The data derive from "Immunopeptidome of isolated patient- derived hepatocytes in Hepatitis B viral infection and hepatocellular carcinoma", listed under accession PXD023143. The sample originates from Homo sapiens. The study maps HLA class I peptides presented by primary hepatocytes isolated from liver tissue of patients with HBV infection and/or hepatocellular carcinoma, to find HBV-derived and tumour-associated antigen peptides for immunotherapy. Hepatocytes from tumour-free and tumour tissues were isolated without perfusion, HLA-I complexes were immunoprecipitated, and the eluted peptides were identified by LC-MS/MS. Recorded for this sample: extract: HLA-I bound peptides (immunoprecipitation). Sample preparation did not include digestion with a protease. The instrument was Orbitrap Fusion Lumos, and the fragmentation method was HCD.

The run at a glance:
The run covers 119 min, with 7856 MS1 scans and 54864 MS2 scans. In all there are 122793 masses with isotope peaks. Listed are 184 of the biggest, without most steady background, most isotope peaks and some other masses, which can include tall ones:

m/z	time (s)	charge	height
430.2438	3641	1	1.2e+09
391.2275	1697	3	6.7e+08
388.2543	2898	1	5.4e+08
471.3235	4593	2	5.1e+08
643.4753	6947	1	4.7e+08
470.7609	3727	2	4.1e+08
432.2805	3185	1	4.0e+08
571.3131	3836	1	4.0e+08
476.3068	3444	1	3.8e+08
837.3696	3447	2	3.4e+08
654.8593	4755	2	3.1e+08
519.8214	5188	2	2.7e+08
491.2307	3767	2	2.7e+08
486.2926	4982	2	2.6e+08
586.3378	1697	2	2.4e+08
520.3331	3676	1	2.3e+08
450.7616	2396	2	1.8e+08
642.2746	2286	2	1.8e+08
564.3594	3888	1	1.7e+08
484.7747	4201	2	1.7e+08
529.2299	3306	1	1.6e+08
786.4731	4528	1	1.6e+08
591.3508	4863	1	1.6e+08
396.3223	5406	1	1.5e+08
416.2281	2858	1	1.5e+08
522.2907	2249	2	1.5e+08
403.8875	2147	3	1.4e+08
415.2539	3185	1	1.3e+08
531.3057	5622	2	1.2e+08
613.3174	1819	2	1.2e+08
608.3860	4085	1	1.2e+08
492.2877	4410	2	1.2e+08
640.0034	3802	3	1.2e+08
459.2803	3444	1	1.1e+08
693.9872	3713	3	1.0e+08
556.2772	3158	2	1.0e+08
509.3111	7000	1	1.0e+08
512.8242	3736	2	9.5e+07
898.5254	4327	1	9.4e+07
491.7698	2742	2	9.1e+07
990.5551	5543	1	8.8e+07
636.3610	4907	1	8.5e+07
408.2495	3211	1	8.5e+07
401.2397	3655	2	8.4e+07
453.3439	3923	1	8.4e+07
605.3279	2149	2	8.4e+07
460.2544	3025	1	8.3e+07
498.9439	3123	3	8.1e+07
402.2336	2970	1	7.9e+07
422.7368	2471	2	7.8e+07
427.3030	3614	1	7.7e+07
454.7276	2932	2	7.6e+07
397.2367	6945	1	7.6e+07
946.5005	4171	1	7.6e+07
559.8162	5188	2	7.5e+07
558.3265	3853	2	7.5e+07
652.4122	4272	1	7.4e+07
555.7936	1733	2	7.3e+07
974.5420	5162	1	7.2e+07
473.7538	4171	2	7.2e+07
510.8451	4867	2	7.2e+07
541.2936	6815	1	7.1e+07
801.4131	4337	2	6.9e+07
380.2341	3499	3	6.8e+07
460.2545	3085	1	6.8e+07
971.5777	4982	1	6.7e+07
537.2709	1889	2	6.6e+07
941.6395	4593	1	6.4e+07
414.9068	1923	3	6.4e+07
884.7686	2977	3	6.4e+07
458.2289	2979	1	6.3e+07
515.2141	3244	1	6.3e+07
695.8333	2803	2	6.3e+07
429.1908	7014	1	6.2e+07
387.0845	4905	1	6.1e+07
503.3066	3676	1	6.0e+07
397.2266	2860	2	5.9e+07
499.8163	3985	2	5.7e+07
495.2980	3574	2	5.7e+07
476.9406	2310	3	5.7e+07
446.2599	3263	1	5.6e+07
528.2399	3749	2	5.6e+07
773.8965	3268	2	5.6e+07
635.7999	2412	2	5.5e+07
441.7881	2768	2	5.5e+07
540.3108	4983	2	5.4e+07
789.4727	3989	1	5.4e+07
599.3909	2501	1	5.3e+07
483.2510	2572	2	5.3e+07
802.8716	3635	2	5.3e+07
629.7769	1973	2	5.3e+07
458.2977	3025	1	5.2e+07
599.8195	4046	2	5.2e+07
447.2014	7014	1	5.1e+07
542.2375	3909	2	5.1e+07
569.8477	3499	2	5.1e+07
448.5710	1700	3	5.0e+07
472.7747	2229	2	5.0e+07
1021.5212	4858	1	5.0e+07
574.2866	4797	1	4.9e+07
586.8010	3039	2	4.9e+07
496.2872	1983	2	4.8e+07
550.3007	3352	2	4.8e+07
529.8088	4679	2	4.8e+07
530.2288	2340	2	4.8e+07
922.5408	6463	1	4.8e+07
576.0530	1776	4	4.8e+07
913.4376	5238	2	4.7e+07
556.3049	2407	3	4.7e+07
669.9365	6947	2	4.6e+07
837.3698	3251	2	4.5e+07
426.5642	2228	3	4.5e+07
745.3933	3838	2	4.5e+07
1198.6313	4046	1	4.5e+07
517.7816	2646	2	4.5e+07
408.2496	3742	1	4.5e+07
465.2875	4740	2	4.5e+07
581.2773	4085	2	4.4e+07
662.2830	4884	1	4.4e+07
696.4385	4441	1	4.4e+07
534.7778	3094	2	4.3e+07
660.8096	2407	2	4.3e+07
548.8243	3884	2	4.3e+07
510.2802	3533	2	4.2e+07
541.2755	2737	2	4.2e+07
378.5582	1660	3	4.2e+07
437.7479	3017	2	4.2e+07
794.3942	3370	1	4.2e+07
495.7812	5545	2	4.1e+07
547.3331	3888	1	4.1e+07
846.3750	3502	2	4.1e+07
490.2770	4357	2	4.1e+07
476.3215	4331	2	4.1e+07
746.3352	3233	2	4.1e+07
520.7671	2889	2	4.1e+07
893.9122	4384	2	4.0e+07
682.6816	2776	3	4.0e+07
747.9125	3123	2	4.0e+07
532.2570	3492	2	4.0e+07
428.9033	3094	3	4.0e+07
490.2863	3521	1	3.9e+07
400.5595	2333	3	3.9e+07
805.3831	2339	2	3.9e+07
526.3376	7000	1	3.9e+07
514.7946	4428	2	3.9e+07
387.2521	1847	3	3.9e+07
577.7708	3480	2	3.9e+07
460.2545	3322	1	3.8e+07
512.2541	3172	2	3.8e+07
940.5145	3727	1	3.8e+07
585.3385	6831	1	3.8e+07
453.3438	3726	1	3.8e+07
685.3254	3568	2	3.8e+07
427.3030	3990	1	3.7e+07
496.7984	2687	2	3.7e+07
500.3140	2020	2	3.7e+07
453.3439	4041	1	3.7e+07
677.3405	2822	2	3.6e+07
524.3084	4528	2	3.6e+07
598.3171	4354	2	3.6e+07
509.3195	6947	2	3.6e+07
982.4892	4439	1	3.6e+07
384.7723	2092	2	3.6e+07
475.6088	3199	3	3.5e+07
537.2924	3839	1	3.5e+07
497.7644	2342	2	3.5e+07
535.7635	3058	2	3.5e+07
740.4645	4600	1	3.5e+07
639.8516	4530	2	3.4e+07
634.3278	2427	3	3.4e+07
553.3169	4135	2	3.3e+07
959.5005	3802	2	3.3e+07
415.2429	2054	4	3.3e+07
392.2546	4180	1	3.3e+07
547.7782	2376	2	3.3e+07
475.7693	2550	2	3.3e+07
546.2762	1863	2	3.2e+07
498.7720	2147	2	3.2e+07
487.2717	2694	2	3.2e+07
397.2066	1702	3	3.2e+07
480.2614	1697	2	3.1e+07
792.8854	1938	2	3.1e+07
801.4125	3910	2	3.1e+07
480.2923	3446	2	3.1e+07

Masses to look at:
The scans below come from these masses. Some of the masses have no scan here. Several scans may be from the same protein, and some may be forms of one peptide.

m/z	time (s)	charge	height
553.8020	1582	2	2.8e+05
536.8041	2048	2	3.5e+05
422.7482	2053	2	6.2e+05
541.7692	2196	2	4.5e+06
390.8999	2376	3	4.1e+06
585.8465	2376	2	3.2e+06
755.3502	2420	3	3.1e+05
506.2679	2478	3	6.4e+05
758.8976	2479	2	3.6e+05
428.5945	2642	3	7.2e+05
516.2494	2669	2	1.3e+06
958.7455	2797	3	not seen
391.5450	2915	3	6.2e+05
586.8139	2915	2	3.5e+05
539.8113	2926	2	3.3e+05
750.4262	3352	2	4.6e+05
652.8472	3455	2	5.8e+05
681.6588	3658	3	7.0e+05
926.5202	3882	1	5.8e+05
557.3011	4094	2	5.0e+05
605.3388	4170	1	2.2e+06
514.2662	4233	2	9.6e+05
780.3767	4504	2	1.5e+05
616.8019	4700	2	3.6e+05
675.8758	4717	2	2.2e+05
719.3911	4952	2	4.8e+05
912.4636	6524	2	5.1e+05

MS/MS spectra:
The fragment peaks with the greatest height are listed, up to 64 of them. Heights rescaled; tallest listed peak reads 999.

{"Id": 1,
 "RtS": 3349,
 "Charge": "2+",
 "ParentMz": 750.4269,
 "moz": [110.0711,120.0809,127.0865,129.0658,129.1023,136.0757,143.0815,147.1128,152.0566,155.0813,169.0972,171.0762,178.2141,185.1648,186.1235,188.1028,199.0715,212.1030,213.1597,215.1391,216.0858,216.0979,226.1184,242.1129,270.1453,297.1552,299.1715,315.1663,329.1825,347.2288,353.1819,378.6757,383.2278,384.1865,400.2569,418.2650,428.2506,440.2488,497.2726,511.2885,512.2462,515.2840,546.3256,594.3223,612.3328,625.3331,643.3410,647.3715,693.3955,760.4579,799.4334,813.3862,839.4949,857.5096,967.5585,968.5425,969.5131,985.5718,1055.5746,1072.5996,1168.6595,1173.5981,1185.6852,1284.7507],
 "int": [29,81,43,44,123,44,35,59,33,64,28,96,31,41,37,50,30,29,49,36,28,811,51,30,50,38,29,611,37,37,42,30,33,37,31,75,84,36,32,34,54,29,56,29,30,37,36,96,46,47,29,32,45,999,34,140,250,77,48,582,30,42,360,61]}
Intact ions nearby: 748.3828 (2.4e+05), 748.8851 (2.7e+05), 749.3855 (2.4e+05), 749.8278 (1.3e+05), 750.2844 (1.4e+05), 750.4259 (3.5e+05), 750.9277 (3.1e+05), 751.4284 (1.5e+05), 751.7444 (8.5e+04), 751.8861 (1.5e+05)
Proposed sequence: TNVLSQPLTQATVK (prob. 99%)
Fragment matches: 129.1023 y1-H2O | 147.1128 y1 | 185.1648 int VL-CO | 188.1028 a2 | 199.0715 b2-NH3 | 213.1597 int VL | 215.1391 int LT | 216.0979 b2 | 226.1184 int QP | 297.1552 b3-H2O | 315.1663 b3 | 329.1825 int LSQ | 347.2288 y3 | 400.2569 y4-H2O | 418.2650 y4 | 428.2506 b4 | 440.2488 int QPLT | 497.2726 b5-H2O | 511.2885 int PLTQA | 515.2840 b5 | 546.3256 y5 | 612.3328 int PLTQAT | 625.3331 b6-H2O | 643.3410 b6 | 647.3715 y6 | 760.4579 y7 | 839.4949 y8-H2O | 857.5096 y8 | 967.5585 y9-H2O | 968.5425 y9-NH3 | 985.5718 y9 | 1055.5746 y10-NH3 | 1072.5996 y10 | 1168.6595 y11-NH3 | 1185.6852 y11 | 1284.7507 y12

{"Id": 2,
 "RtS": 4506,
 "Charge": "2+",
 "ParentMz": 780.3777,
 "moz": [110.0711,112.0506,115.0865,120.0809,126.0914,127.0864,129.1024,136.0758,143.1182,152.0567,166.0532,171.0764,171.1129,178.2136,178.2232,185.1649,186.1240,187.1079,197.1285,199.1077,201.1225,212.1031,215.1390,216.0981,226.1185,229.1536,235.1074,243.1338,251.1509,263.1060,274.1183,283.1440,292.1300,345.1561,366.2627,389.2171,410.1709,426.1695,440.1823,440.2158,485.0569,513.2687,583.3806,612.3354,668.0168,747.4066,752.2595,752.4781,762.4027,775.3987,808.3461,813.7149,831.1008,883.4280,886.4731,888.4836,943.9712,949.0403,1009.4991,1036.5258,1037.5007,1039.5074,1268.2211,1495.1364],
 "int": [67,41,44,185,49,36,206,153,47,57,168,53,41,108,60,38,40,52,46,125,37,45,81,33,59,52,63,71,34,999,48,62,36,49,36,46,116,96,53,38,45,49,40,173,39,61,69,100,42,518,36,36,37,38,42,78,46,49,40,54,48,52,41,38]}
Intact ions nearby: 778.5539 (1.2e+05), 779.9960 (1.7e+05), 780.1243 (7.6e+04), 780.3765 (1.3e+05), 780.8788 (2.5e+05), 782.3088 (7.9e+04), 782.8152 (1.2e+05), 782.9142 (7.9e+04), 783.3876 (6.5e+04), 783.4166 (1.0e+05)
Proposed sequence: DFFLPKGTEVYPM[Oxidation] (prob. 85%)
Fragment matches: 120.0809 imm F | 136.0758 imm Y | 166.0532 y1 | 199.1077 y2-CH4SO | 235.1074 a2 | 263.1060 b2 | 410.1709 b3 | 426.1695 y3 | 513.2687 int PKGTE | 612.3354 int PKGTEV | 1037.5007 y9

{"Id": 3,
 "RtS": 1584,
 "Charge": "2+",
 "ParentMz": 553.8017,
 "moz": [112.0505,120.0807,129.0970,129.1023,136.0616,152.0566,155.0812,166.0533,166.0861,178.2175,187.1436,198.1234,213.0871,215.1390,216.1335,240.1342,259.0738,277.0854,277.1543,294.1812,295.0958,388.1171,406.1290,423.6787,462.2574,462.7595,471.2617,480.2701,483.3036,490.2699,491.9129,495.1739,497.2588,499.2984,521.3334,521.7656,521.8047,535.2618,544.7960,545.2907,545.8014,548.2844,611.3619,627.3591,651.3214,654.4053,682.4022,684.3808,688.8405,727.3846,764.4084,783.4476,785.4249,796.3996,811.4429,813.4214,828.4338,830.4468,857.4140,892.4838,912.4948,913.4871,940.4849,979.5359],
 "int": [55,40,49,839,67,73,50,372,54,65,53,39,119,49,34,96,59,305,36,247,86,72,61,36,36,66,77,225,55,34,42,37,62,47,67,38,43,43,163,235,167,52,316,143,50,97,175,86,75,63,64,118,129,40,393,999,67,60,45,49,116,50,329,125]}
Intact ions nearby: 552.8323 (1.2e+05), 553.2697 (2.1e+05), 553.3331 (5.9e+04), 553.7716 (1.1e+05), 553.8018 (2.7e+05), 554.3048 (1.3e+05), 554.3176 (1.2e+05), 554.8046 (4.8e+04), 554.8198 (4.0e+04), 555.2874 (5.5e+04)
Proposed sequence: ITRQQGEKF (prob. 99%)
Fragment matches: 120.0807 imm F | 166.0861 y1 | 187.1436 a2 | 215.1390 b2 | 277.1543 y2-NH3 | 294.1812 y2 | 462.2574 b8-H2O++ | 471.2617 b8++ | 497.2588 y8++ | 499.2984 b4 | 544.7960 p-H2O++ | 545.2907 p-NH3++ | 627.3591 b5 | 684.3808 b6 | 785.4249 a7 | 796.3996 b7-NH3 | 813.4214 b7
Probably co-isolated: LRNVQAEEM[Oxidation] (2+), giving 166.0533 y1 | 295.0958 y2 | 483.3036 b4 | 495.1739 y4 | 611.3619 b5 | 682.4022 b6 | 811.4429 b7 | 940.4849 b8

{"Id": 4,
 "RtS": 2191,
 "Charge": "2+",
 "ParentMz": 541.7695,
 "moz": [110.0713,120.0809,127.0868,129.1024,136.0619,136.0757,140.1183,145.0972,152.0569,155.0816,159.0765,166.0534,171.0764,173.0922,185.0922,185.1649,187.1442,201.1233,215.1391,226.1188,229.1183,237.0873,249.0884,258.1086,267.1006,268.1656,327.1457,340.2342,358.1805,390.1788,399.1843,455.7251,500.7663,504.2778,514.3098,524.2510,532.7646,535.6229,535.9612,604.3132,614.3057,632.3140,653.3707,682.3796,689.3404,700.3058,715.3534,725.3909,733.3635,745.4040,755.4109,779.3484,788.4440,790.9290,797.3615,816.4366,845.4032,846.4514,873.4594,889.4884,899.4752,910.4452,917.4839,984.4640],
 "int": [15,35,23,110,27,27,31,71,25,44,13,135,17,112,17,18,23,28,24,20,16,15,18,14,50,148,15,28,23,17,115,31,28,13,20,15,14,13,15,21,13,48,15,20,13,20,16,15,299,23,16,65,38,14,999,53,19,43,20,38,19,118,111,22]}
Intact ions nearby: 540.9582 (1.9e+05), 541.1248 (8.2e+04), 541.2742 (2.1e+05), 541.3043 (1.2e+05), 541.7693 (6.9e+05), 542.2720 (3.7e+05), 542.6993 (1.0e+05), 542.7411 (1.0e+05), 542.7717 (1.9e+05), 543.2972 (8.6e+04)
Proposed sequence: ATIPRNYTM[Oxidation] (prob. 99%)
Fragment matches: 136.0757 imm Y | 145.0972 a2 | 155.0816 b2-H2O | 166.0534 y1 | 173.0922 b2 | 187.1442 int TI-CO | 215.1391 int TI | 249.0884 y2-H2O | 267.1006 y2 | 268.1656 b3-H2O | 390.1788 y6-H2O++ | 399.1843 y6++ | 455.7251 y7++ | 532.7646 p-H2O++ | 632.3140 int PRNYT | 653.3707 b6 | 700.3058 y5 | 733.3635 y6-CH4SO | 779.3484 y6-H2O | 788.4440 a7 | 797.3615 y6 | 816.4366 b7 | 846.4514 y7-CH4SO | 889.4884 a8 | 899.4752 b8-H2O | 910.4452 y7 | 917.4839 b8

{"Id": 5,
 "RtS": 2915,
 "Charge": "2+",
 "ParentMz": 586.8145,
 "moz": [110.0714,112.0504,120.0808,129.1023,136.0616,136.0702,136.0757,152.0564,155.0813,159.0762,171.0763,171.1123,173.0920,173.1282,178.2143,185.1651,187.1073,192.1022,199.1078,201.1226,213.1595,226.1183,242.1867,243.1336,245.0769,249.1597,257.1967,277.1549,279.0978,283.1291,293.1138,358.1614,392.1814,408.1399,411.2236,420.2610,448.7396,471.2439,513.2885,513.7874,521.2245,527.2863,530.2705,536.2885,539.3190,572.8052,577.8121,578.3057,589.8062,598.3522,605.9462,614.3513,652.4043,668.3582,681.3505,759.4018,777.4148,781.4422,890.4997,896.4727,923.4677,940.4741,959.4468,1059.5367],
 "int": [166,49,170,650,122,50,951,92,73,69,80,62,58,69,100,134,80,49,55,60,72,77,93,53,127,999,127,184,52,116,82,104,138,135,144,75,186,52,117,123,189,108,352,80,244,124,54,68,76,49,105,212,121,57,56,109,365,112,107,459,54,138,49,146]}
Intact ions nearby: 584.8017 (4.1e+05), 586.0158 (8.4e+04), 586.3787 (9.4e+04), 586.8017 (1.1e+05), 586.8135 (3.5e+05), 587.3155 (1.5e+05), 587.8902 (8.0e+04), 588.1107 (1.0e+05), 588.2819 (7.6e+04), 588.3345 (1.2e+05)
Proposed sequence: LYDEIKKYT (prob. 99%)
Fragment matches: 136.0757 imm Y | 242.1867 int IK | 243.1336 int EI | 245.0769 int DE | 249.1597 a2 | 257.1967 int KK | 277.1549 b2 | 279.0978 int YD | 283.1291 y2 | 358.1614 int DEI | 392.1814 b3 | 408.1399 int YDE | 411.2236 y3 | 420.2610 int KKY | 448.7396 y7++ | 521.2245 b4 | 527.2863 b8++ | 530.2705 y8++ | 539.3190 y4 | 577.8121 p-H2O++ | 578.3057 p-NH3++ | 652.4043 y5 | 781.4422 y6 | 890.4997 b7 | 896.4727 y7 | 1059.5367 y8

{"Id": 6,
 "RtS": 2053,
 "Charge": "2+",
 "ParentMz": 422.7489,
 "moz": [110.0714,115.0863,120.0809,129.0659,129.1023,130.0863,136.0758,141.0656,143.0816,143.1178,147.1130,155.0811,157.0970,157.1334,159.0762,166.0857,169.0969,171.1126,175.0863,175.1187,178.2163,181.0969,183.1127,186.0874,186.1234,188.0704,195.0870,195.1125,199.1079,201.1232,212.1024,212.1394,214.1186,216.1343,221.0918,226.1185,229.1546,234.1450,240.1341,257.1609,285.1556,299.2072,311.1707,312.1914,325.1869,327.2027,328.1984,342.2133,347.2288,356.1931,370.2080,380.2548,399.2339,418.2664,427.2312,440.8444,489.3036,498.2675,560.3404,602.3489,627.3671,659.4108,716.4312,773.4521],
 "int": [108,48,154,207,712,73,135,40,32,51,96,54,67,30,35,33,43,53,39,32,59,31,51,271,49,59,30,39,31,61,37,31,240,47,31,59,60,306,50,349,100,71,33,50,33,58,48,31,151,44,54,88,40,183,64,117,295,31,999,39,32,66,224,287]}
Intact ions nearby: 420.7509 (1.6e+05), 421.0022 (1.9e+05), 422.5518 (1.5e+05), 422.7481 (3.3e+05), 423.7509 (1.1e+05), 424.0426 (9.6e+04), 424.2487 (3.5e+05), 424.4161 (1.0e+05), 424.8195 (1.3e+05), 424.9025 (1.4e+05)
Proposed sequence: AGGVAAAISK (prob. 99%)
Fragment matches: 115.0863 int AA-CO | 129.0659 b2 | 129.1023 y1-H2O | 130.0863 y1-NH3 | 143.0816 int AA | 143.1178 int VA-CO | 147.1130 y1 | 157.0970 int GV | 171.1126 int VA | 183.1127 int IS-H2O | 186.0874 b3 | 201.1232 int IS | 214.1186 int GGV | 216.1343 y2-H2O | 234.1450 y2 | 257.1609 a4 | 285.1556 b4 | 327.2027 int AAAI | 328.1984 a5 | 347.2288 y3 | 356.1931 b5 | 399.2339 a6 | 418.2664 y4 | 427.2312 b6 | 489.3036 y5 | 498.2675 b7 | 560.3404 y6 | 659.4108 y7 | 716.4312 y8 | 773.4521 y9

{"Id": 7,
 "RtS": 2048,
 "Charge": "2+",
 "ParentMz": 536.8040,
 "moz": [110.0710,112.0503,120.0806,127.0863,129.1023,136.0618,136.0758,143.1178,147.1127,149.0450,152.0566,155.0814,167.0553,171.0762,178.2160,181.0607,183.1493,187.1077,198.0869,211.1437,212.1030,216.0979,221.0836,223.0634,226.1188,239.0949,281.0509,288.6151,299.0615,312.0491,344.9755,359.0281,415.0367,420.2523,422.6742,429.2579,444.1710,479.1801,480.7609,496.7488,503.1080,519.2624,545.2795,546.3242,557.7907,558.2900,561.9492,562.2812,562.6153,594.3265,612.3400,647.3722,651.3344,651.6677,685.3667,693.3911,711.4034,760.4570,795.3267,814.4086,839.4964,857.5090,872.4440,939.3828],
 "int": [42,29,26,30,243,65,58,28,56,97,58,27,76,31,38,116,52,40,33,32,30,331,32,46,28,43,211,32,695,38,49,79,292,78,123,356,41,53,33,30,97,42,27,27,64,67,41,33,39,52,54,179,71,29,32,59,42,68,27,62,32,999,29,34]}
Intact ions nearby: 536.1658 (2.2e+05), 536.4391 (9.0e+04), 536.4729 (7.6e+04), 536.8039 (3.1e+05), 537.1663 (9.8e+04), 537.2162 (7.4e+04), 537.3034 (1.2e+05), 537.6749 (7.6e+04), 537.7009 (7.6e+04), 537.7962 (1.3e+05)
Relative to scan 1, the neutral mass is about 427.25 Da lighter. Shared peaks include that scan's y1, y5, y6, y7 and y8. Moved by the same mass: that scan's b6 to 216.0979 (b2 here).
Proposed sequence: SQPLTQATVK (prob. 99%)
Fragment matches: 129.1023 y1-H2O | 147.1127 y1 | 198.0869 b2-H2O | 216.0979 b2 | 420.2523 y8-H2O++ | 429.2579 y8++ | 546.3242 y5 | 647.3722 y6 | 760.4570 y7 | 839.4964 y8-H2O | 857.5090 y8

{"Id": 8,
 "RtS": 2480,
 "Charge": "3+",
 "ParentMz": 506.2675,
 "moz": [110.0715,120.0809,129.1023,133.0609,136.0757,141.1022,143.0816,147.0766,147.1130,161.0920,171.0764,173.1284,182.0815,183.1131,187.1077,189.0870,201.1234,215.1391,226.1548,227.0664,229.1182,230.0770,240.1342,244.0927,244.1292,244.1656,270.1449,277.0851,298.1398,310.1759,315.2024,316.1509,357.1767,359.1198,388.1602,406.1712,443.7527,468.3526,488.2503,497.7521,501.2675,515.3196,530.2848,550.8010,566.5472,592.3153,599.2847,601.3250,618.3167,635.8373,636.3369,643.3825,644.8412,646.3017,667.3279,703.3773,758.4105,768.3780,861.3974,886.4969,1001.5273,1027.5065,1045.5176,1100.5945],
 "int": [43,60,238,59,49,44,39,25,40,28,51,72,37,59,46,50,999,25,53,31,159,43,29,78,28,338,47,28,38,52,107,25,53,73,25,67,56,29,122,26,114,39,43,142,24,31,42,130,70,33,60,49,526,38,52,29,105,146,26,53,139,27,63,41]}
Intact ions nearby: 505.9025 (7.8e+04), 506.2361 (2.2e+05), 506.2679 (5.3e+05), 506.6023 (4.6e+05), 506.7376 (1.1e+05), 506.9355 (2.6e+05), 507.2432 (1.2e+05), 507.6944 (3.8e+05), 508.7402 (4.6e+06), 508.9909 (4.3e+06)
Proposed sequence: DLSTVDKDQSIAPK (prob. 99%)
Fragment matches: 129.1023 y1-H2O | 147.1130 y1 | 161.0920 int ST-CO | 171.0764 int ST-H2O | 189.0870 int ST | 201.1234 a2 | 226.1548 y2-H2O | 229.1182 b2 | 244.0927 int DQ | 244.1292 int DK | 244.1656 y2 | 298.1398 b3-H2O | 315.2024 y3 | 316.1509 b3 | 443.7527 y8++ | 501.2675 y9++ | 515.3196 y5 | 550.8010 y10++ | 592.3153 y11-H2O++ | 601.3250 y11++ | 635.8373 y12-H2O++ | 643.3825 y6 | 644.8412 y12++ | 758.4105 y7 | 886.4969 y8 | 1001.5273 y9 | 1100.5945 y10

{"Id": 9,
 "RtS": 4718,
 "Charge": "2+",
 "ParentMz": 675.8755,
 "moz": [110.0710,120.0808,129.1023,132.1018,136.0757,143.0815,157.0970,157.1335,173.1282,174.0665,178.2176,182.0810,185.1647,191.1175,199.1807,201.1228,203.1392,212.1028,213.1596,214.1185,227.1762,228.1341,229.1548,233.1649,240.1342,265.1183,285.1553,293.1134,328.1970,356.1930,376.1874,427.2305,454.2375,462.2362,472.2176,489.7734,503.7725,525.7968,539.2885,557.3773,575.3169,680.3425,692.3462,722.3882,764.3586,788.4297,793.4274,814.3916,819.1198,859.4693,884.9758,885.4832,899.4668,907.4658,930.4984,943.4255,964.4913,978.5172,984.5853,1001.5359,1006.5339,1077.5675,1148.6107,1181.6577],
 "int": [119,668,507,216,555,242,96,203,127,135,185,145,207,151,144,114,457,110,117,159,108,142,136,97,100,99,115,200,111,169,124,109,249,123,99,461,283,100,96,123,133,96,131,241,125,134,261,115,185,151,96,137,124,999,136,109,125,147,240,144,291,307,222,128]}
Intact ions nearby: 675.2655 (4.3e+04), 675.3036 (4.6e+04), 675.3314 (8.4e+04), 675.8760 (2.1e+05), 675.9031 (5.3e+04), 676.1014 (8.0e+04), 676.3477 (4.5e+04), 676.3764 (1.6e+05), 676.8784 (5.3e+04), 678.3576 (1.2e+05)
Proposed sequence: FAKDFLAGGVAAAI (prob. 98%)
Fragment matches: 120.0808 imm F | 132.1018 y1 | 191.1175 a2 | 203.1392 y2 | 214.1185 int GGV | 228.1341 int GVA | 285.1553 int AGGV | 376.1874 int DFL | 454.2375 b9++ | 462.2362 b4 | 503.7725 b10++ | 539.2885 b11++ | 722.3882 b6 | 793.4274 b7 | 907.4658 b9 | 1006.5339 b10 | 1077.5675 b11 | 1148.6107 b12

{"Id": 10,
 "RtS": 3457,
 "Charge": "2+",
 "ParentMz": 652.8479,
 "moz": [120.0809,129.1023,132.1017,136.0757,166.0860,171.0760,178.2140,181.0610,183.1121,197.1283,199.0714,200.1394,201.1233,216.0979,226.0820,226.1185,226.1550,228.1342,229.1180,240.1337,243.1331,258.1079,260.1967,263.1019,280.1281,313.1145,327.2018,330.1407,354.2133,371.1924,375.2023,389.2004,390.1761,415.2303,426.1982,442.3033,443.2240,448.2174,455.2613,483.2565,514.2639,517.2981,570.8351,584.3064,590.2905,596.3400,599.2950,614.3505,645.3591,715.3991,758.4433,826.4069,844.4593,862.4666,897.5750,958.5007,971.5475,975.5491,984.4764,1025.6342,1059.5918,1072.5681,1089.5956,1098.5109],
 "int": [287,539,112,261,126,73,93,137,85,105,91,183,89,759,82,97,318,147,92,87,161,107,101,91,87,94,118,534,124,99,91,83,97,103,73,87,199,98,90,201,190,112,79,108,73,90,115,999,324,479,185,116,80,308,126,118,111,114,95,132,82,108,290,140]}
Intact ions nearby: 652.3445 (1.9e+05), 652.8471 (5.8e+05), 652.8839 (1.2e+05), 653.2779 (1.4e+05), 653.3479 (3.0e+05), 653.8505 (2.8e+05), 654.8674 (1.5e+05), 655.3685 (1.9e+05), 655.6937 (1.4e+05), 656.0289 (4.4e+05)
Proposed sequence: SQNLFTPKQEI (prob. 99%)
Fragment matches: 120.0809 imm F | 132.1017 y1 | 199.0714 b2-NH3 | 200.1394 int NL-CO | 216.0979 b2 | 226.1550 int PK | 228.1342 int NL | 243.1331 y2-H2O | 258.1079 int QE | 313.1145 b3-NH3 | 327.2018 int TPK | 330.1407 b3 | 354.2133 int PKQ | 371.1924 y3-H2O | 375.2023 int NLF | 389.2004 y3 | 415.2303 a4 | 426.1982 b4-NH3 | 443.2240 b4 | 455.2613 int TPKQ | 483.2565 int PKQE | 514.2639 b9-NH3++ | 517.2981 y4 | 590.2905 b5 | 596.3400 y5-H2O | 614.3505 y5 | 715.3991 y6 | 844.4593 y7-H2O | 862.4666 y7 | 975.5491 y8 | 1072.5681 y9-NH3 | 1089.5956 y9

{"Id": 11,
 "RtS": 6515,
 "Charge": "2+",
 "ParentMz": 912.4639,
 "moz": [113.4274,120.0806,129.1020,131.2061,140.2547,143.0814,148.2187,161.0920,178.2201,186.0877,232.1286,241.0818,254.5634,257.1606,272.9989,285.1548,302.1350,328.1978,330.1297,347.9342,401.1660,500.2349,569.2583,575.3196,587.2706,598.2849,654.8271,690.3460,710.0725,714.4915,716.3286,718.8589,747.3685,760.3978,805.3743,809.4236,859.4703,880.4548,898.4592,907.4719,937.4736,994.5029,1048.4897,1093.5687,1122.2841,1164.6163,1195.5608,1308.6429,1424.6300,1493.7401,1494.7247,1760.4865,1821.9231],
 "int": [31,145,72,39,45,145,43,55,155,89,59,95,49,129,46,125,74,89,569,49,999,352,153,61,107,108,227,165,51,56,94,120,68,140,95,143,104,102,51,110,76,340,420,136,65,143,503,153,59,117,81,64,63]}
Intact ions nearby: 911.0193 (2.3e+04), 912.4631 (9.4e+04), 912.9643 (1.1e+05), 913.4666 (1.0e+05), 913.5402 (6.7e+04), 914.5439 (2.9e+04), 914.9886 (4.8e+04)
Proposed sequence: [Acetyl]-TDAAVSFAKDFLAGGVAAA (prob. 99%)
Fragment matches: 120.0806 imm F | 143.0814 y2-H2O | 161.0920 y2 | 186.0877 int AGG | 232.1286 y3 | 241.0818 b2-H2O | 285.1548 int AGGV | 302.1350 a3 | 330.1297 b3 | 401.1660 b4 | 500.2349 b5 | 569.2583 b6-H2O | 587.2706 b6 | 598.2849 b11++ | 654.8271 b12++ | 690.3460 b13++ | 716.3286 b7-H2O | 718.8589 b14++ | 747.3685 b15++ | 805.3743 b8 | 1048.4897 b10 | 1195.5608 b11 | 1308.6429 b12 | 1493.7401 b15

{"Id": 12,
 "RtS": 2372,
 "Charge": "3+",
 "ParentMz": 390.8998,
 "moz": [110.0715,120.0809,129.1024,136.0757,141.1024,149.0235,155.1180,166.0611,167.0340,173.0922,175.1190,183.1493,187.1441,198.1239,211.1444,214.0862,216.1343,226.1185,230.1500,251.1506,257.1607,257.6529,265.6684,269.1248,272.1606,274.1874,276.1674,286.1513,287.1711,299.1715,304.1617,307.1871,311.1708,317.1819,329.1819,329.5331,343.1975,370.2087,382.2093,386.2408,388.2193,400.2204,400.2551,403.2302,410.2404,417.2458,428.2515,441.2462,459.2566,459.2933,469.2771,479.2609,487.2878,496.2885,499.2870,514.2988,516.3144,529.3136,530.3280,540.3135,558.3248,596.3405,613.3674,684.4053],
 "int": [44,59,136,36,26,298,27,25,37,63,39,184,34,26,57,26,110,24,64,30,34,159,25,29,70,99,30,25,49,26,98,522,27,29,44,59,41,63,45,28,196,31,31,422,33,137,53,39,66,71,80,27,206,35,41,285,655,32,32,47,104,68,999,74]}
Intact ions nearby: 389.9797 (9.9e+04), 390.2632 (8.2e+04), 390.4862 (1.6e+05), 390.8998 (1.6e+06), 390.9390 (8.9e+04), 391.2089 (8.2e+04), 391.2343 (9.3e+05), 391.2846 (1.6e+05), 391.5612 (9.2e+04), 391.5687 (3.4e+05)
Proposed sequence: SKTAVAPIERV (prob. 99%)
Fragment matches: 173.0922 int TA | 183.1493 int PI-CO | 198.1239 b2-H2O | 211.1444 int PI | 216.1343 b2 | 230.1500 int KT | 257.1607 y2-NH3 | 272.1606 int TAV | 274.1874 y2 | 286.1513 int ER | 299.1715 b3-H2O | 307.1871 y5++ | 317.1819 b3 | 343.1975 int TAVA | 370.2087 b4-H2O | 388.2193 b4 | 400.2551 int KTAV | 403.2302 y3 | 459.2933 a5 | 469.2771 b5-H2O | 487.2878 b5 | 496.2885 int PIER | 499.2870 y4-NH3 | 516.3144 y4 | 530.3280 a6 | 540.3135 b6-H2O | 558.3248 b6 | 596.3405 y5-NH3 | 613.3674 y5 | 684.4053 y6

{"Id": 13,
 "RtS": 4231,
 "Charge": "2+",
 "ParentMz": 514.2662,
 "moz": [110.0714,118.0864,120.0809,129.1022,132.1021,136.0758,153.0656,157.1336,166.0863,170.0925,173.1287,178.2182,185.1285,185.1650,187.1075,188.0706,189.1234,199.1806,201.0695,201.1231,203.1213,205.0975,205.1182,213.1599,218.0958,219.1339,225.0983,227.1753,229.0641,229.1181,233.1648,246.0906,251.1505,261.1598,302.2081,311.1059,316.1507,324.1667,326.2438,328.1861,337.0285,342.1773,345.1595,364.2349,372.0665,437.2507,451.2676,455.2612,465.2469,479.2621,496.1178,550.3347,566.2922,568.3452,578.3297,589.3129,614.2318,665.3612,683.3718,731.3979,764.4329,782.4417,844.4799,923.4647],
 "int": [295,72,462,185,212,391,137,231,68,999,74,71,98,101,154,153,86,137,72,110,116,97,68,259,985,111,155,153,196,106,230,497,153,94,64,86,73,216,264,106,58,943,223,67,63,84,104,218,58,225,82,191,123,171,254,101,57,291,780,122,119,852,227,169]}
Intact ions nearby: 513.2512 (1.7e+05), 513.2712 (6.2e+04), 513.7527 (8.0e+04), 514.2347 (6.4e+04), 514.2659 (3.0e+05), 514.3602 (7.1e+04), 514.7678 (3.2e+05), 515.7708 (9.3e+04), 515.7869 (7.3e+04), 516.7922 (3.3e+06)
Proposed sequence: NMVDIIHSV (prob. 99%)
Fragment matches: 110.0714 imm H | 118.0864 y1 | 187.1075 y2-H2O | 199.1806 int II-CO | 201.1231 int DI-CO | 205.1182 y2 | 218.0958 a2 | 225.0983 int HS | 227.1753 int II | 229.0641 b2-NH3 | 229.1181 int DI | 246.0906 b2 | 251.1505 int IH | 324.1667 y3-H2O | 328.1861 int VDI | 342.1773 y3 | 345.1595 b3 | 364.2349 int IIH | 437.2507 y4-H2O | 451.2676 int IIHS | 455.2612 y4 | 479.2621 int DIIH | 550.3347 y5-H2O | 568.3452 y5 | 665.3612 y6-H2O | 683.3718 y6 | 764.4329 y7-H2O | 782.4417 y7

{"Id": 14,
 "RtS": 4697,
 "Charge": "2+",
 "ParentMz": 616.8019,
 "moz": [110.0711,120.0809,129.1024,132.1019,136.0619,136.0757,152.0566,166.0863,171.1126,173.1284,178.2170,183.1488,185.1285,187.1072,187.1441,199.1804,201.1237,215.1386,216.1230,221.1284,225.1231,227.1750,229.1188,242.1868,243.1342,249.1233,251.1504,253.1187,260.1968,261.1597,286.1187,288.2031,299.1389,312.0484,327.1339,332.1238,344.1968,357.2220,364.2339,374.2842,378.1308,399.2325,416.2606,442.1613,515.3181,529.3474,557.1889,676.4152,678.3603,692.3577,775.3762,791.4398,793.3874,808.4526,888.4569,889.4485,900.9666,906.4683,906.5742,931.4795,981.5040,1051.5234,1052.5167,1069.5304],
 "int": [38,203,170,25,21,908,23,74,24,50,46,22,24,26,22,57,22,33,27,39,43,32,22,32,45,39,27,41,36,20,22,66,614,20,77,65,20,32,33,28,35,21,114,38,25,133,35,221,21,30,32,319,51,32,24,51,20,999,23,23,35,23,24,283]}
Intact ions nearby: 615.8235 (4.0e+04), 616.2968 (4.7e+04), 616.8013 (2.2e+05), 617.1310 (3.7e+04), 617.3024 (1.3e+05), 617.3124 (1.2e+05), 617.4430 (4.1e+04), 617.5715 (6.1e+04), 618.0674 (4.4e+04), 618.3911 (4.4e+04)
Proposed sequence: YYDDFLQRL (prob. 99%)
Fragment matches: 120.0809 imm F | 132.1019 y1 | 136.0757 imm Y | 261.1597 int FL | 288.2031 y2 | 299.1389 a2 | 327.1339 b2 | 378.1308 int DDF | 399.2325 y3-NH3 | 416.2606 y3 | 442.1613 b3 | 529.3474 y4 | 557.1889 b4 | 676.4152 y5 | 791.4398 y6 | 888.4569 y7-H2O | 889.4485 y7-NH3 | 906.4683 y7 | 1051.5234 y8-H2O | 1069.5304 y8

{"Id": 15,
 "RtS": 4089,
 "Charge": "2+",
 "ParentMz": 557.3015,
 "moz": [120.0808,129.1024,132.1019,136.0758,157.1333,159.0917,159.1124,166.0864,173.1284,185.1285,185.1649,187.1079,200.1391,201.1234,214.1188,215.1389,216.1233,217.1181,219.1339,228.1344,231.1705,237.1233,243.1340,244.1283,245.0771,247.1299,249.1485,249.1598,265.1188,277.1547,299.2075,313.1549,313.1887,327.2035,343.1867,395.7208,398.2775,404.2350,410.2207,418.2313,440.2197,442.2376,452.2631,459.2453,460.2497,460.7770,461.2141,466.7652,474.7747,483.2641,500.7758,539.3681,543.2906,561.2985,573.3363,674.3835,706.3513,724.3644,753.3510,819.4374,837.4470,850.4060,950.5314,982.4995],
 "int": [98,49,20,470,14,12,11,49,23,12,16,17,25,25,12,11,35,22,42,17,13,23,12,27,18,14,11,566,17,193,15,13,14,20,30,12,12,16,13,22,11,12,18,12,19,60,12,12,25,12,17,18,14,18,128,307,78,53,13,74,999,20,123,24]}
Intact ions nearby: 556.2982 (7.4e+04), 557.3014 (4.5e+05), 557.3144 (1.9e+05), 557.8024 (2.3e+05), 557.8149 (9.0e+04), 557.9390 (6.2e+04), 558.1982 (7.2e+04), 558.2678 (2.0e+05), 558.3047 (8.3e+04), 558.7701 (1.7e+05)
Proposed sequence: YLYTGRLDI (prob. 99%)
Fragment matches: 132.1019 y1 | 136.0758 imm Y | 237.1233 int YT-CO | 247.1299 y2 | 249.1598 a2 | 265.1188 int YT | 277.1547 b2 | 410.2207 y7-H2O++ | 440.2197 b3 | 442.2376 int GRLD | 466.7652 y8-H2O++ | 573.3363 y5 | 674.3835 y6 | 819.4374 y7-H2O | 837.4470 y7 | 950.5314 y8 | 982.4995 b8

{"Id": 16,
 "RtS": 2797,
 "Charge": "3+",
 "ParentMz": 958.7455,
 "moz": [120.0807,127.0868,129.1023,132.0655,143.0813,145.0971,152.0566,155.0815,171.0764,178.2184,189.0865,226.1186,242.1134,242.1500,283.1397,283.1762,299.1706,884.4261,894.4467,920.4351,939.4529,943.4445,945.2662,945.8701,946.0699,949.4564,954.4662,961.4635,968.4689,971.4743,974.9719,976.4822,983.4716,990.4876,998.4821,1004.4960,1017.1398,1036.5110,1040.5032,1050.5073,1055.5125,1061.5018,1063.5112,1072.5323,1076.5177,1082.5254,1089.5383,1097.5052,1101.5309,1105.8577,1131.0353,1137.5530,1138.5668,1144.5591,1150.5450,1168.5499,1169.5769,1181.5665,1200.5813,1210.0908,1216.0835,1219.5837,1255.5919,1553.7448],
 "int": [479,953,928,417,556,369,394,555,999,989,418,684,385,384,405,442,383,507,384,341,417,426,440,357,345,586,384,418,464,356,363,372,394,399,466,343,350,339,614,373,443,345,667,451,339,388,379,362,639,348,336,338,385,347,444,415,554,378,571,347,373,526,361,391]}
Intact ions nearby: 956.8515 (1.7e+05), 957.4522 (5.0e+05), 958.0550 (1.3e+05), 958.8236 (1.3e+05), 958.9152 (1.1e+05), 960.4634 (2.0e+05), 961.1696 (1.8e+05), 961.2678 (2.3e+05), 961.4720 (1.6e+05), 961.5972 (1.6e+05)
Proposed sequence: not identified

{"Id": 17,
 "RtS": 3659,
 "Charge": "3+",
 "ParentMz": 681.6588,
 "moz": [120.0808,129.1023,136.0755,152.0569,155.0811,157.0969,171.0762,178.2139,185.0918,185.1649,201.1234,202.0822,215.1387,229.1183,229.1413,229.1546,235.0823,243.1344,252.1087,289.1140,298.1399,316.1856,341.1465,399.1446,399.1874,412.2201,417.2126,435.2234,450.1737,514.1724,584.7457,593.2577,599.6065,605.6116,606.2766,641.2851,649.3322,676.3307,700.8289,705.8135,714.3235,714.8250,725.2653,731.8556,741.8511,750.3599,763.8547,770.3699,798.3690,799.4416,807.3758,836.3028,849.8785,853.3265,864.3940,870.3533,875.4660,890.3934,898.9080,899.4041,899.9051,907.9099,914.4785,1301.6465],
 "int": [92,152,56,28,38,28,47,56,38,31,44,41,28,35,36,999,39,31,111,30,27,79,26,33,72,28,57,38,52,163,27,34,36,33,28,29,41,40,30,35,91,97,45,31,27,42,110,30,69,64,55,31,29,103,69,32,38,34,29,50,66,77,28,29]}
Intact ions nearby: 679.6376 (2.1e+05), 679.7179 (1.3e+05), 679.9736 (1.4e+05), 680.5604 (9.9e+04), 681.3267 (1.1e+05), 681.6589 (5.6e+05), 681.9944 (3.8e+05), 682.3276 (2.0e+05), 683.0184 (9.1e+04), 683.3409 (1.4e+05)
Proposed sequence: NHM[Oxidation]DPNQKGFLEVSNSPL (prob. 99%)
Fragment matches: 120.0808 imm F | 157.0969 int SP-CO | 185.0918 int SP | 201.1234 int EV-CO | 202.0822 int SN | 215.1387 int LE-CO | 229.1183 int EV | 229.1546 y2 | 235.0823 b2-NH3 | 243.1344 int LE | 252.1087 b2 | 289.1140 int SNS | 316.1856 y3 | 399.1446 b3 | 412.2201 y4-H2O | 450.1737 b4-CH4SO | 514.1724 b4 | 584.7457 b10-NH3++ | 593.2577 b10++ | 641.2851 b11-NH3++ | 705.8135 b12-NH3++ | 714.3235 b12++ | 714.8250 b12++ 13C | 725.2653 b6 | 763.8547 b13++ | 798.3690 b14-H2O++ | 807.3758 b14++ | 836.3028 b7-NH3 | 853.3265 b7 | 864.3940 b15++ | 898.9080 b16-H2O++ | 899.4041 b16-NH3++ | 899.9051 b16-NH3++ 13C | 907.9099 b16++

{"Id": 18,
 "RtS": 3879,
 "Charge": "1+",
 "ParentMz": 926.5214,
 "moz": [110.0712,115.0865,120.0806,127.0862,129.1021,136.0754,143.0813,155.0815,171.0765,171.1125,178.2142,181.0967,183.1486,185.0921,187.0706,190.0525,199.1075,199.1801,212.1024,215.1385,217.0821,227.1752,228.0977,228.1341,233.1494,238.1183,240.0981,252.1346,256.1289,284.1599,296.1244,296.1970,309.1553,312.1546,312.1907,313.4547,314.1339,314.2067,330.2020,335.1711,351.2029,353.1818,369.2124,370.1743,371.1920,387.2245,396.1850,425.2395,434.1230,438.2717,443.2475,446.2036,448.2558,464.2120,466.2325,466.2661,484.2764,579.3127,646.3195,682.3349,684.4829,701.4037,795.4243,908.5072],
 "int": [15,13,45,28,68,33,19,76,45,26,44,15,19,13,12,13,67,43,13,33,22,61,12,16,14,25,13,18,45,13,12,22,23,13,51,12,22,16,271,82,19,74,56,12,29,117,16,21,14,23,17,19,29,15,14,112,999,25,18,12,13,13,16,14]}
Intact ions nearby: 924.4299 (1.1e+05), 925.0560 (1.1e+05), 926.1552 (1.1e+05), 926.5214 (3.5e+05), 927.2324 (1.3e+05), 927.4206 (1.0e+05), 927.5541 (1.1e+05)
Proposed sequence: ILSEPGPTL (prob. 99%)
Fragment matches: 127.0862 int PG-CO | 155.0815 int PG | 171.1125 int PT-CO | 181.0967 int PT-H2O | 199.1075 int PT | 199.1801 a2 | 215.1385 y2-H2O | 217.0821 int SE | 227.1752 b2 | 233.1494 y2 | 238.1183 int GPT-H2O | 252.1346 int PGP | 256.1289 int GPT | 296.1244 int SEP-H2O | 312.1907 y3-H2O | 314.1339 int SEP | 314.2067 b3 | 330.2020 y3 | 353.1818 int PGPT | 369.2124 y4-H2O | 387.2245 y4 | 425.2395 b4-H2O | 443.2475 b4 | 466.2661 y5-H2O | 484.2764 y5 | 579.3127 b6-H2O | 682.3349 y7-H2O | 795.4243 b8 | 908.5072 p-H2O

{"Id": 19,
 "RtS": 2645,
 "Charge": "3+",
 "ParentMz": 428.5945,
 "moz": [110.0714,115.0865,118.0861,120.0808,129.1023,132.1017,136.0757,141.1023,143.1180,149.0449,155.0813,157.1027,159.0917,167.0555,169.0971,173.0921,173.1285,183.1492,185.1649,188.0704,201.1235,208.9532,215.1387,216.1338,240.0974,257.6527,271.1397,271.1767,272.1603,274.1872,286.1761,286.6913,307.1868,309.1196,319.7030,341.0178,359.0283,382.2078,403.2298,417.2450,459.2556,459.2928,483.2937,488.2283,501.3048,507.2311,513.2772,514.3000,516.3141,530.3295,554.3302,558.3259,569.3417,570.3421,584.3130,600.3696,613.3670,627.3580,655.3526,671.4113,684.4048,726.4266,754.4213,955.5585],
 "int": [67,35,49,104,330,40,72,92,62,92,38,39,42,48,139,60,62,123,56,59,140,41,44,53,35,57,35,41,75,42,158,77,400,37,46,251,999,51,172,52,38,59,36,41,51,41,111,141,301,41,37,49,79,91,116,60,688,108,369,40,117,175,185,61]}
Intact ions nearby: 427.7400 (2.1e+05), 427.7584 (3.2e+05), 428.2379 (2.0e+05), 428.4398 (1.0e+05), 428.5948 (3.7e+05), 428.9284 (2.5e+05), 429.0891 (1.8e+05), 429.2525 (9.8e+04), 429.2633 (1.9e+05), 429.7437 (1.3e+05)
Relative to scan 12, this peptide measures about 113.08 Da heavier. Recurring here: scan 12's y2, y3, y4, y5, y5++ and y6. Moved by the same mass: scan 12's b4 to 501.3048 (b5 here), b5 to 600.3696 (b6 here), b6 to 671.4113 (b7 here).
Proposed sequence: ISKTAVAPIERV (prob. 99%)
Fragment matches: 118.0861 y1 | 173.1285 a2 | 201.1235 b2 | 272.1603 int TAV | 274.1872 y2 | 307.1868 y5++ | 403.2298 y3 | 483.2937 b5-H2O | 501.3048 b5 | 516.3141 y4 | 600.3696 b6 | 613.3670 y5 | 671.4113 b7 | 684.4048 y6 | 955.5585 y9

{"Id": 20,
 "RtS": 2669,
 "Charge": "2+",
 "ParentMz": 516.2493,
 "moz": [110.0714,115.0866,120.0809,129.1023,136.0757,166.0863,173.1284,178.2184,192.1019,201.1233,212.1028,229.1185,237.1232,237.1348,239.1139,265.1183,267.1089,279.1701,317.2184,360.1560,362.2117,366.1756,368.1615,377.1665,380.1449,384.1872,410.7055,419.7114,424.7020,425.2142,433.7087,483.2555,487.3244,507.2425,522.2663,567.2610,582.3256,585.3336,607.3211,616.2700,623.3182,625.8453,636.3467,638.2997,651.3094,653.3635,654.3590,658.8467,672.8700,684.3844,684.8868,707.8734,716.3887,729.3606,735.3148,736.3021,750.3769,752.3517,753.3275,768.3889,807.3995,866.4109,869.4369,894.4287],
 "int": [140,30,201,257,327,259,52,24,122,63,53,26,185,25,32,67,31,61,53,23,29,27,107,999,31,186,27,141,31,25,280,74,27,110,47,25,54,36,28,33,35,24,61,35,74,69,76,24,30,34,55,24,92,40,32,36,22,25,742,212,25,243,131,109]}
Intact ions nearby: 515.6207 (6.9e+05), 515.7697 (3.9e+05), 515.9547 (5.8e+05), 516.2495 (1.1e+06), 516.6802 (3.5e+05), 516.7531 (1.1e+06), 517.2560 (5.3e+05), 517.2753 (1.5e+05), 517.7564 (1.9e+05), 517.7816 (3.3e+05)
Proposed sequence: HSRGEADLF (prob. 99%)
Fragment matches: 110.0714 imm H | 120.0809 imm F | 166.0863 y1 | 201.1233 int DL-CO | 229.1185 int DL | 279.1701 y2 | 368.1615 b7-H2O++ | 377.1665 b7++ | 424.7020 b8-H2O++ | 433.7087 b8++ | 507.2425 p-H2O++ | 567.2610 b5 | 638.2997 b6 | 735.3148 b7-H2O | 736.3021 b7-NH3 | 753.3275 b7 | 807.3995 y7 | 866.4109 b8 | 894.4287 y8
Probably co-isolated: YTDAVVHEV (2+), giving 265.1183 b2 | 380.1449 b3 | 384.1872 y3 | 483.2555 y4 | 582.3256 y5 | 653.3635 y6 | 768.3889 y7 | 869.4369 y8

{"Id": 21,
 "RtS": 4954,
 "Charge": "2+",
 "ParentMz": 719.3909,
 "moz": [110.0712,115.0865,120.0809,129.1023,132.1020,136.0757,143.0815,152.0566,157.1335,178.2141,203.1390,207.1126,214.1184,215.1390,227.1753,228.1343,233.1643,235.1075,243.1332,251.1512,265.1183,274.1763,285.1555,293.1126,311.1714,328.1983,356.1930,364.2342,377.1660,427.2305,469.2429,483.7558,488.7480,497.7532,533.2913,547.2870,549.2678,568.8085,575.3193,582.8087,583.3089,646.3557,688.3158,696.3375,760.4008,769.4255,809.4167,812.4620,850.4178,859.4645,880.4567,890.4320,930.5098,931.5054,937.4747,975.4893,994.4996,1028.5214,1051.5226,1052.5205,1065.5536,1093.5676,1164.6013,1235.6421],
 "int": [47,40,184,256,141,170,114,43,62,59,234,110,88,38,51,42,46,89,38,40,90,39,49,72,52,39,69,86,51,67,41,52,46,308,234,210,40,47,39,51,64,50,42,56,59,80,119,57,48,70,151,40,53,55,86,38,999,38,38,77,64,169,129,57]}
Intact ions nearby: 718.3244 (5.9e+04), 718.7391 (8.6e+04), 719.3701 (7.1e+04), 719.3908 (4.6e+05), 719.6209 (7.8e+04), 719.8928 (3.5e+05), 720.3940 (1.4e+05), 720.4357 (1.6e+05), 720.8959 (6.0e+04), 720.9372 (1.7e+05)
Relative to scan 9, this peptide measures about 87.03 Da heavier. Shared peaks include that scan's y1 and y2. Moved by the same mass, divided by the ion's charge: that scan's b4 to 549.2678 (b5 here), b6 to 809.4167 (b7 here), b7 to 880.4567 (b8 here), b9 to 994.4996 (b10 here), b9++ to 497.7532 (b10++ here).
Proposed sequence: SFAKDFLAGGVAAAI (prob. 99%)
Fragment matches: 115.0865 int AA-CO | 120.0809 imm F | 132.1020 y1 | 143.0815 int AA | 203.1390 y2 | 207.1126 a2 | 214.1184 int GGV | 228.1343 int GVA | 235.1075 b2 | 274.1763 y3 | 285.1555 int AGGV | 469.2429 b9++ | 488.7480 b10-H2O++ | 497.7532 b10++ | 547.2870 b11++ | 549.2678 b5 | 582.8087 b12++ | 583.3089 b12++ 13C | 696.3375 b6 | 809.4167 b7 | 880.4567 b8 | 937.4747 b9 | 994.4996 b10 | 1093.5676 b11 | 1164.6013 b12 | 1235.6421 b13

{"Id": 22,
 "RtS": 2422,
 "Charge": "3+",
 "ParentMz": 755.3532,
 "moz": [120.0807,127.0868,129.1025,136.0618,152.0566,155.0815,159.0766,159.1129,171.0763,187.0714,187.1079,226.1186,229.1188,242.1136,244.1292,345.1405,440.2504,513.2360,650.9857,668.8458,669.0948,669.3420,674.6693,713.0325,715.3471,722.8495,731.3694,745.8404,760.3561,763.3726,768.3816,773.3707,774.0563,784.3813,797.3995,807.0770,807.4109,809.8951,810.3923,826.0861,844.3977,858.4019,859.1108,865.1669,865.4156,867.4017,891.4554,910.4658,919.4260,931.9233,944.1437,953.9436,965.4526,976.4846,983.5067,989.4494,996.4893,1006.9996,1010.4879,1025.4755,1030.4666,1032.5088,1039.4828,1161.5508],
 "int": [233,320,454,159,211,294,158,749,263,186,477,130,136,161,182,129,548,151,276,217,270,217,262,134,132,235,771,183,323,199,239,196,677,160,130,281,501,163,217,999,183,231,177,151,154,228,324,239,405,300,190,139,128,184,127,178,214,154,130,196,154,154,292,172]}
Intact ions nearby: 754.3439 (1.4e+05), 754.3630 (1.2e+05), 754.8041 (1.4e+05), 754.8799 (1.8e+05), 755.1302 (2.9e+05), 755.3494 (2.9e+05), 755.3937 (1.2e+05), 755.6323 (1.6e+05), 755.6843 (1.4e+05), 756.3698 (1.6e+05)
Proposed sequence: SVTNEDVTQEELGGAKTHTTM[Oxidation] (prob. 90%)
Fragment matches: 159.1129 a2 | 187.1079 b2 | 345.1405 int TNE | 513.2360 b5-H2O | 760.3561 y14++ | 809.8951 y15++ | 810.3923 y15++ 13C | 844.3977 y8-H2O | 858.4019 y16-H2O++ | 867.4017 y16++ | 919.4260 y9 | 931.9233 y17++ | 1030.4666 y19-H2O++ | 1032.5088 y10 | 1039.4828 y19++ | 1161.5508 y11

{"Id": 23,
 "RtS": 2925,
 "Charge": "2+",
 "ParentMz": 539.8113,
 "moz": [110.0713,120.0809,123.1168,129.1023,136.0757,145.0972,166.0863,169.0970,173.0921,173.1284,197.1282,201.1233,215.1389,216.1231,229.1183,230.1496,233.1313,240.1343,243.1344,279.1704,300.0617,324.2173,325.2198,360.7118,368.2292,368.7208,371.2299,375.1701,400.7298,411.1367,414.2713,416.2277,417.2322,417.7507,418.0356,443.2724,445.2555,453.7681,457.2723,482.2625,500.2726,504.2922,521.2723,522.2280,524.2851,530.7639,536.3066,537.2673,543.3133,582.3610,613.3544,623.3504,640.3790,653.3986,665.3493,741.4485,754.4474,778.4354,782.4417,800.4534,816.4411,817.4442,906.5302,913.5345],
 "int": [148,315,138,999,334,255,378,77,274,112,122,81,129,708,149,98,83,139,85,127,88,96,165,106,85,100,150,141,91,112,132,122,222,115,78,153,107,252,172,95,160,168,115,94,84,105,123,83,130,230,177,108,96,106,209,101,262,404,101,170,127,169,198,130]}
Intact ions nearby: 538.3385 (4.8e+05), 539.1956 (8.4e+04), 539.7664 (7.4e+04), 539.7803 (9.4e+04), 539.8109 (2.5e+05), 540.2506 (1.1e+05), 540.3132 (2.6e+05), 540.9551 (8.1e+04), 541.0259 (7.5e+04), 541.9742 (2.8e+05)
Proposed sequence: ATKIEKELF (prob. 99%)
Fragment matches: 120.0809 imm F | 145.0972 a2 | 166.0863 y1 | 173.0921 b2 | 279.1704 y2 | 371.2299 int KIE | 400.7298 b7++ | 414.2713 b4 | 445.2555 y7-NH3++ | 453.7681 y7++ | 457.2723 b8++ | 500.2726 int IEKE | 504.2922 y8++ | 536.3066 y4 | 543.3133 b5 | 653.3986 b6-H2O | 665.3493 y5 | 778.4354 y6 | 782.4417 b7-H2O | 800.4534 b7 | 906.5302 y7 | 913.5345 b8

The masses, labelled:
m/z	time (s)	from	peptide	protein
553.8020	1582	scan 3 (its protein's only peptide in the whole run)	ITRQQGEKF	RAB12 (rests on one peptide)
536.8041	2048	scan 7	SQPLTQATVK	RPN2
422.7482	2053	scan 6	AGGVAAAISK	SLC25A5
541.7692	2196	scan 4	ATIPRNYTM[Oxidation]	CYP2A6 (or a close relative)
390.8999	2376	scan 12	SKTAVAPIERV	SLC25A5 (or a close relative)
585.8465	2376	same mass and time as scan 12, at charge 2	SKTAVAPIERV	SLC25A5 (or a close relative)
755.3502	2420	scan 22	SVTNEDVTQEELGGAKTHTTM[Oxidation]	PCCB
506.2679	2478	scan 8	DLSTVDKDQSIAPK	RPN2
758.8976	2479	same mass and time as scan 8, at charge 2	DLSTVDKDQSIAPK	RPN2
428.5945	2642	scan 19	ISKTAVAPIERV	SLC25A5 (or a close relative)
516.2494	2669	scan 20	HSRGEADLF	WASHC2A (or a close relative)
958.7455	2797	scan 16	unknown	-
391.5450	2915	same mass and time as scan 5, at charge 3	LYDEIKKYT	SLC25A5
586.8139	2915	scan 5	LYDEIKKYT	SLC25A5
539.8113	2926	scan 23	ATKIEKELF	PHF3
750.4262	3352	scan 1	TNVLSQPLTQATVK	RPN2
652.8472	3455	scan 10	SQNLFTPKQEI	RPN2
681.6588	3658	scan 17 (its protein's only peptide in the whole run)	NHM[Oxidation]DPNQKGFLEVSNSPL	DHTKD1 (rests on one peptide)
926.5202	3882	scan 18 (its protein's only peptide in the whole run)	ILSEPGPTL	USHBP1 (rests on one peptide)
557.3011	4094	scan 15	YLYTGRLDI	ABTB1
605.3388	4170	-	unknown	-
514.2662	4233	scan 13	NMVDIIHSV	PCCB
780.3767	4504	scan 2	DFFLPKGTEVYPM[Oxidation]	CYP2A6
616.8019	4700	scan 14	YYDDFLQRL	ABTB1
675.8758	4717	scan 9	FAKDFLAGGVAAAI	SLC25A5
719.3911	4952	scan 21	SFAKDFLAGGVAAAI	SLC25A5
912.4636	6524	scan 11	[Acetyl]-TDAAVSFAKDFLAGGVAAA	SLC25A5

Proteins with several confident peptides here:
- Scans 1, 7, 8 and 10: 4 peptides of Dolichyl-diphosphooligosaccharide--protein glycosyltransferase subunit 2 (RPN2, P04844). These scans cover residues 293-306, 379-392 and 516-526 of its 631 residues.
- Scans 2 and 4: 2 peptides of Cytochrome P450 2A6 (CYP2A6, P11509). These scans cover residues 382-394 and 481-489 of its 494 residues. 1 of the peptides could also come from a close relative.
- Scans 5, 6, 9, 11, 12, 19 and 21: 7 peptides of ADP/ATP translocase 2 (SLC25A5, P05141). These scans cover residues 2-32 and 290-298 of its 298 residues. 2 of the peptides could also come from a close relative.
- Scans 13 and 22: 2 peptides of Propionyl-CoA carboxylase beta chain, mitochondrial (PCCB, P05166). These scans cover residues 233-253 and 315-323 of its 539 residues.
- Scans 14 and 15: 2 peptides of Ankyrin repeat and BTB/POZ domain-containing protein 1 (ABTB1, Q969K4). These scans cover residues 100-108 and 172-180 of its 478 residues.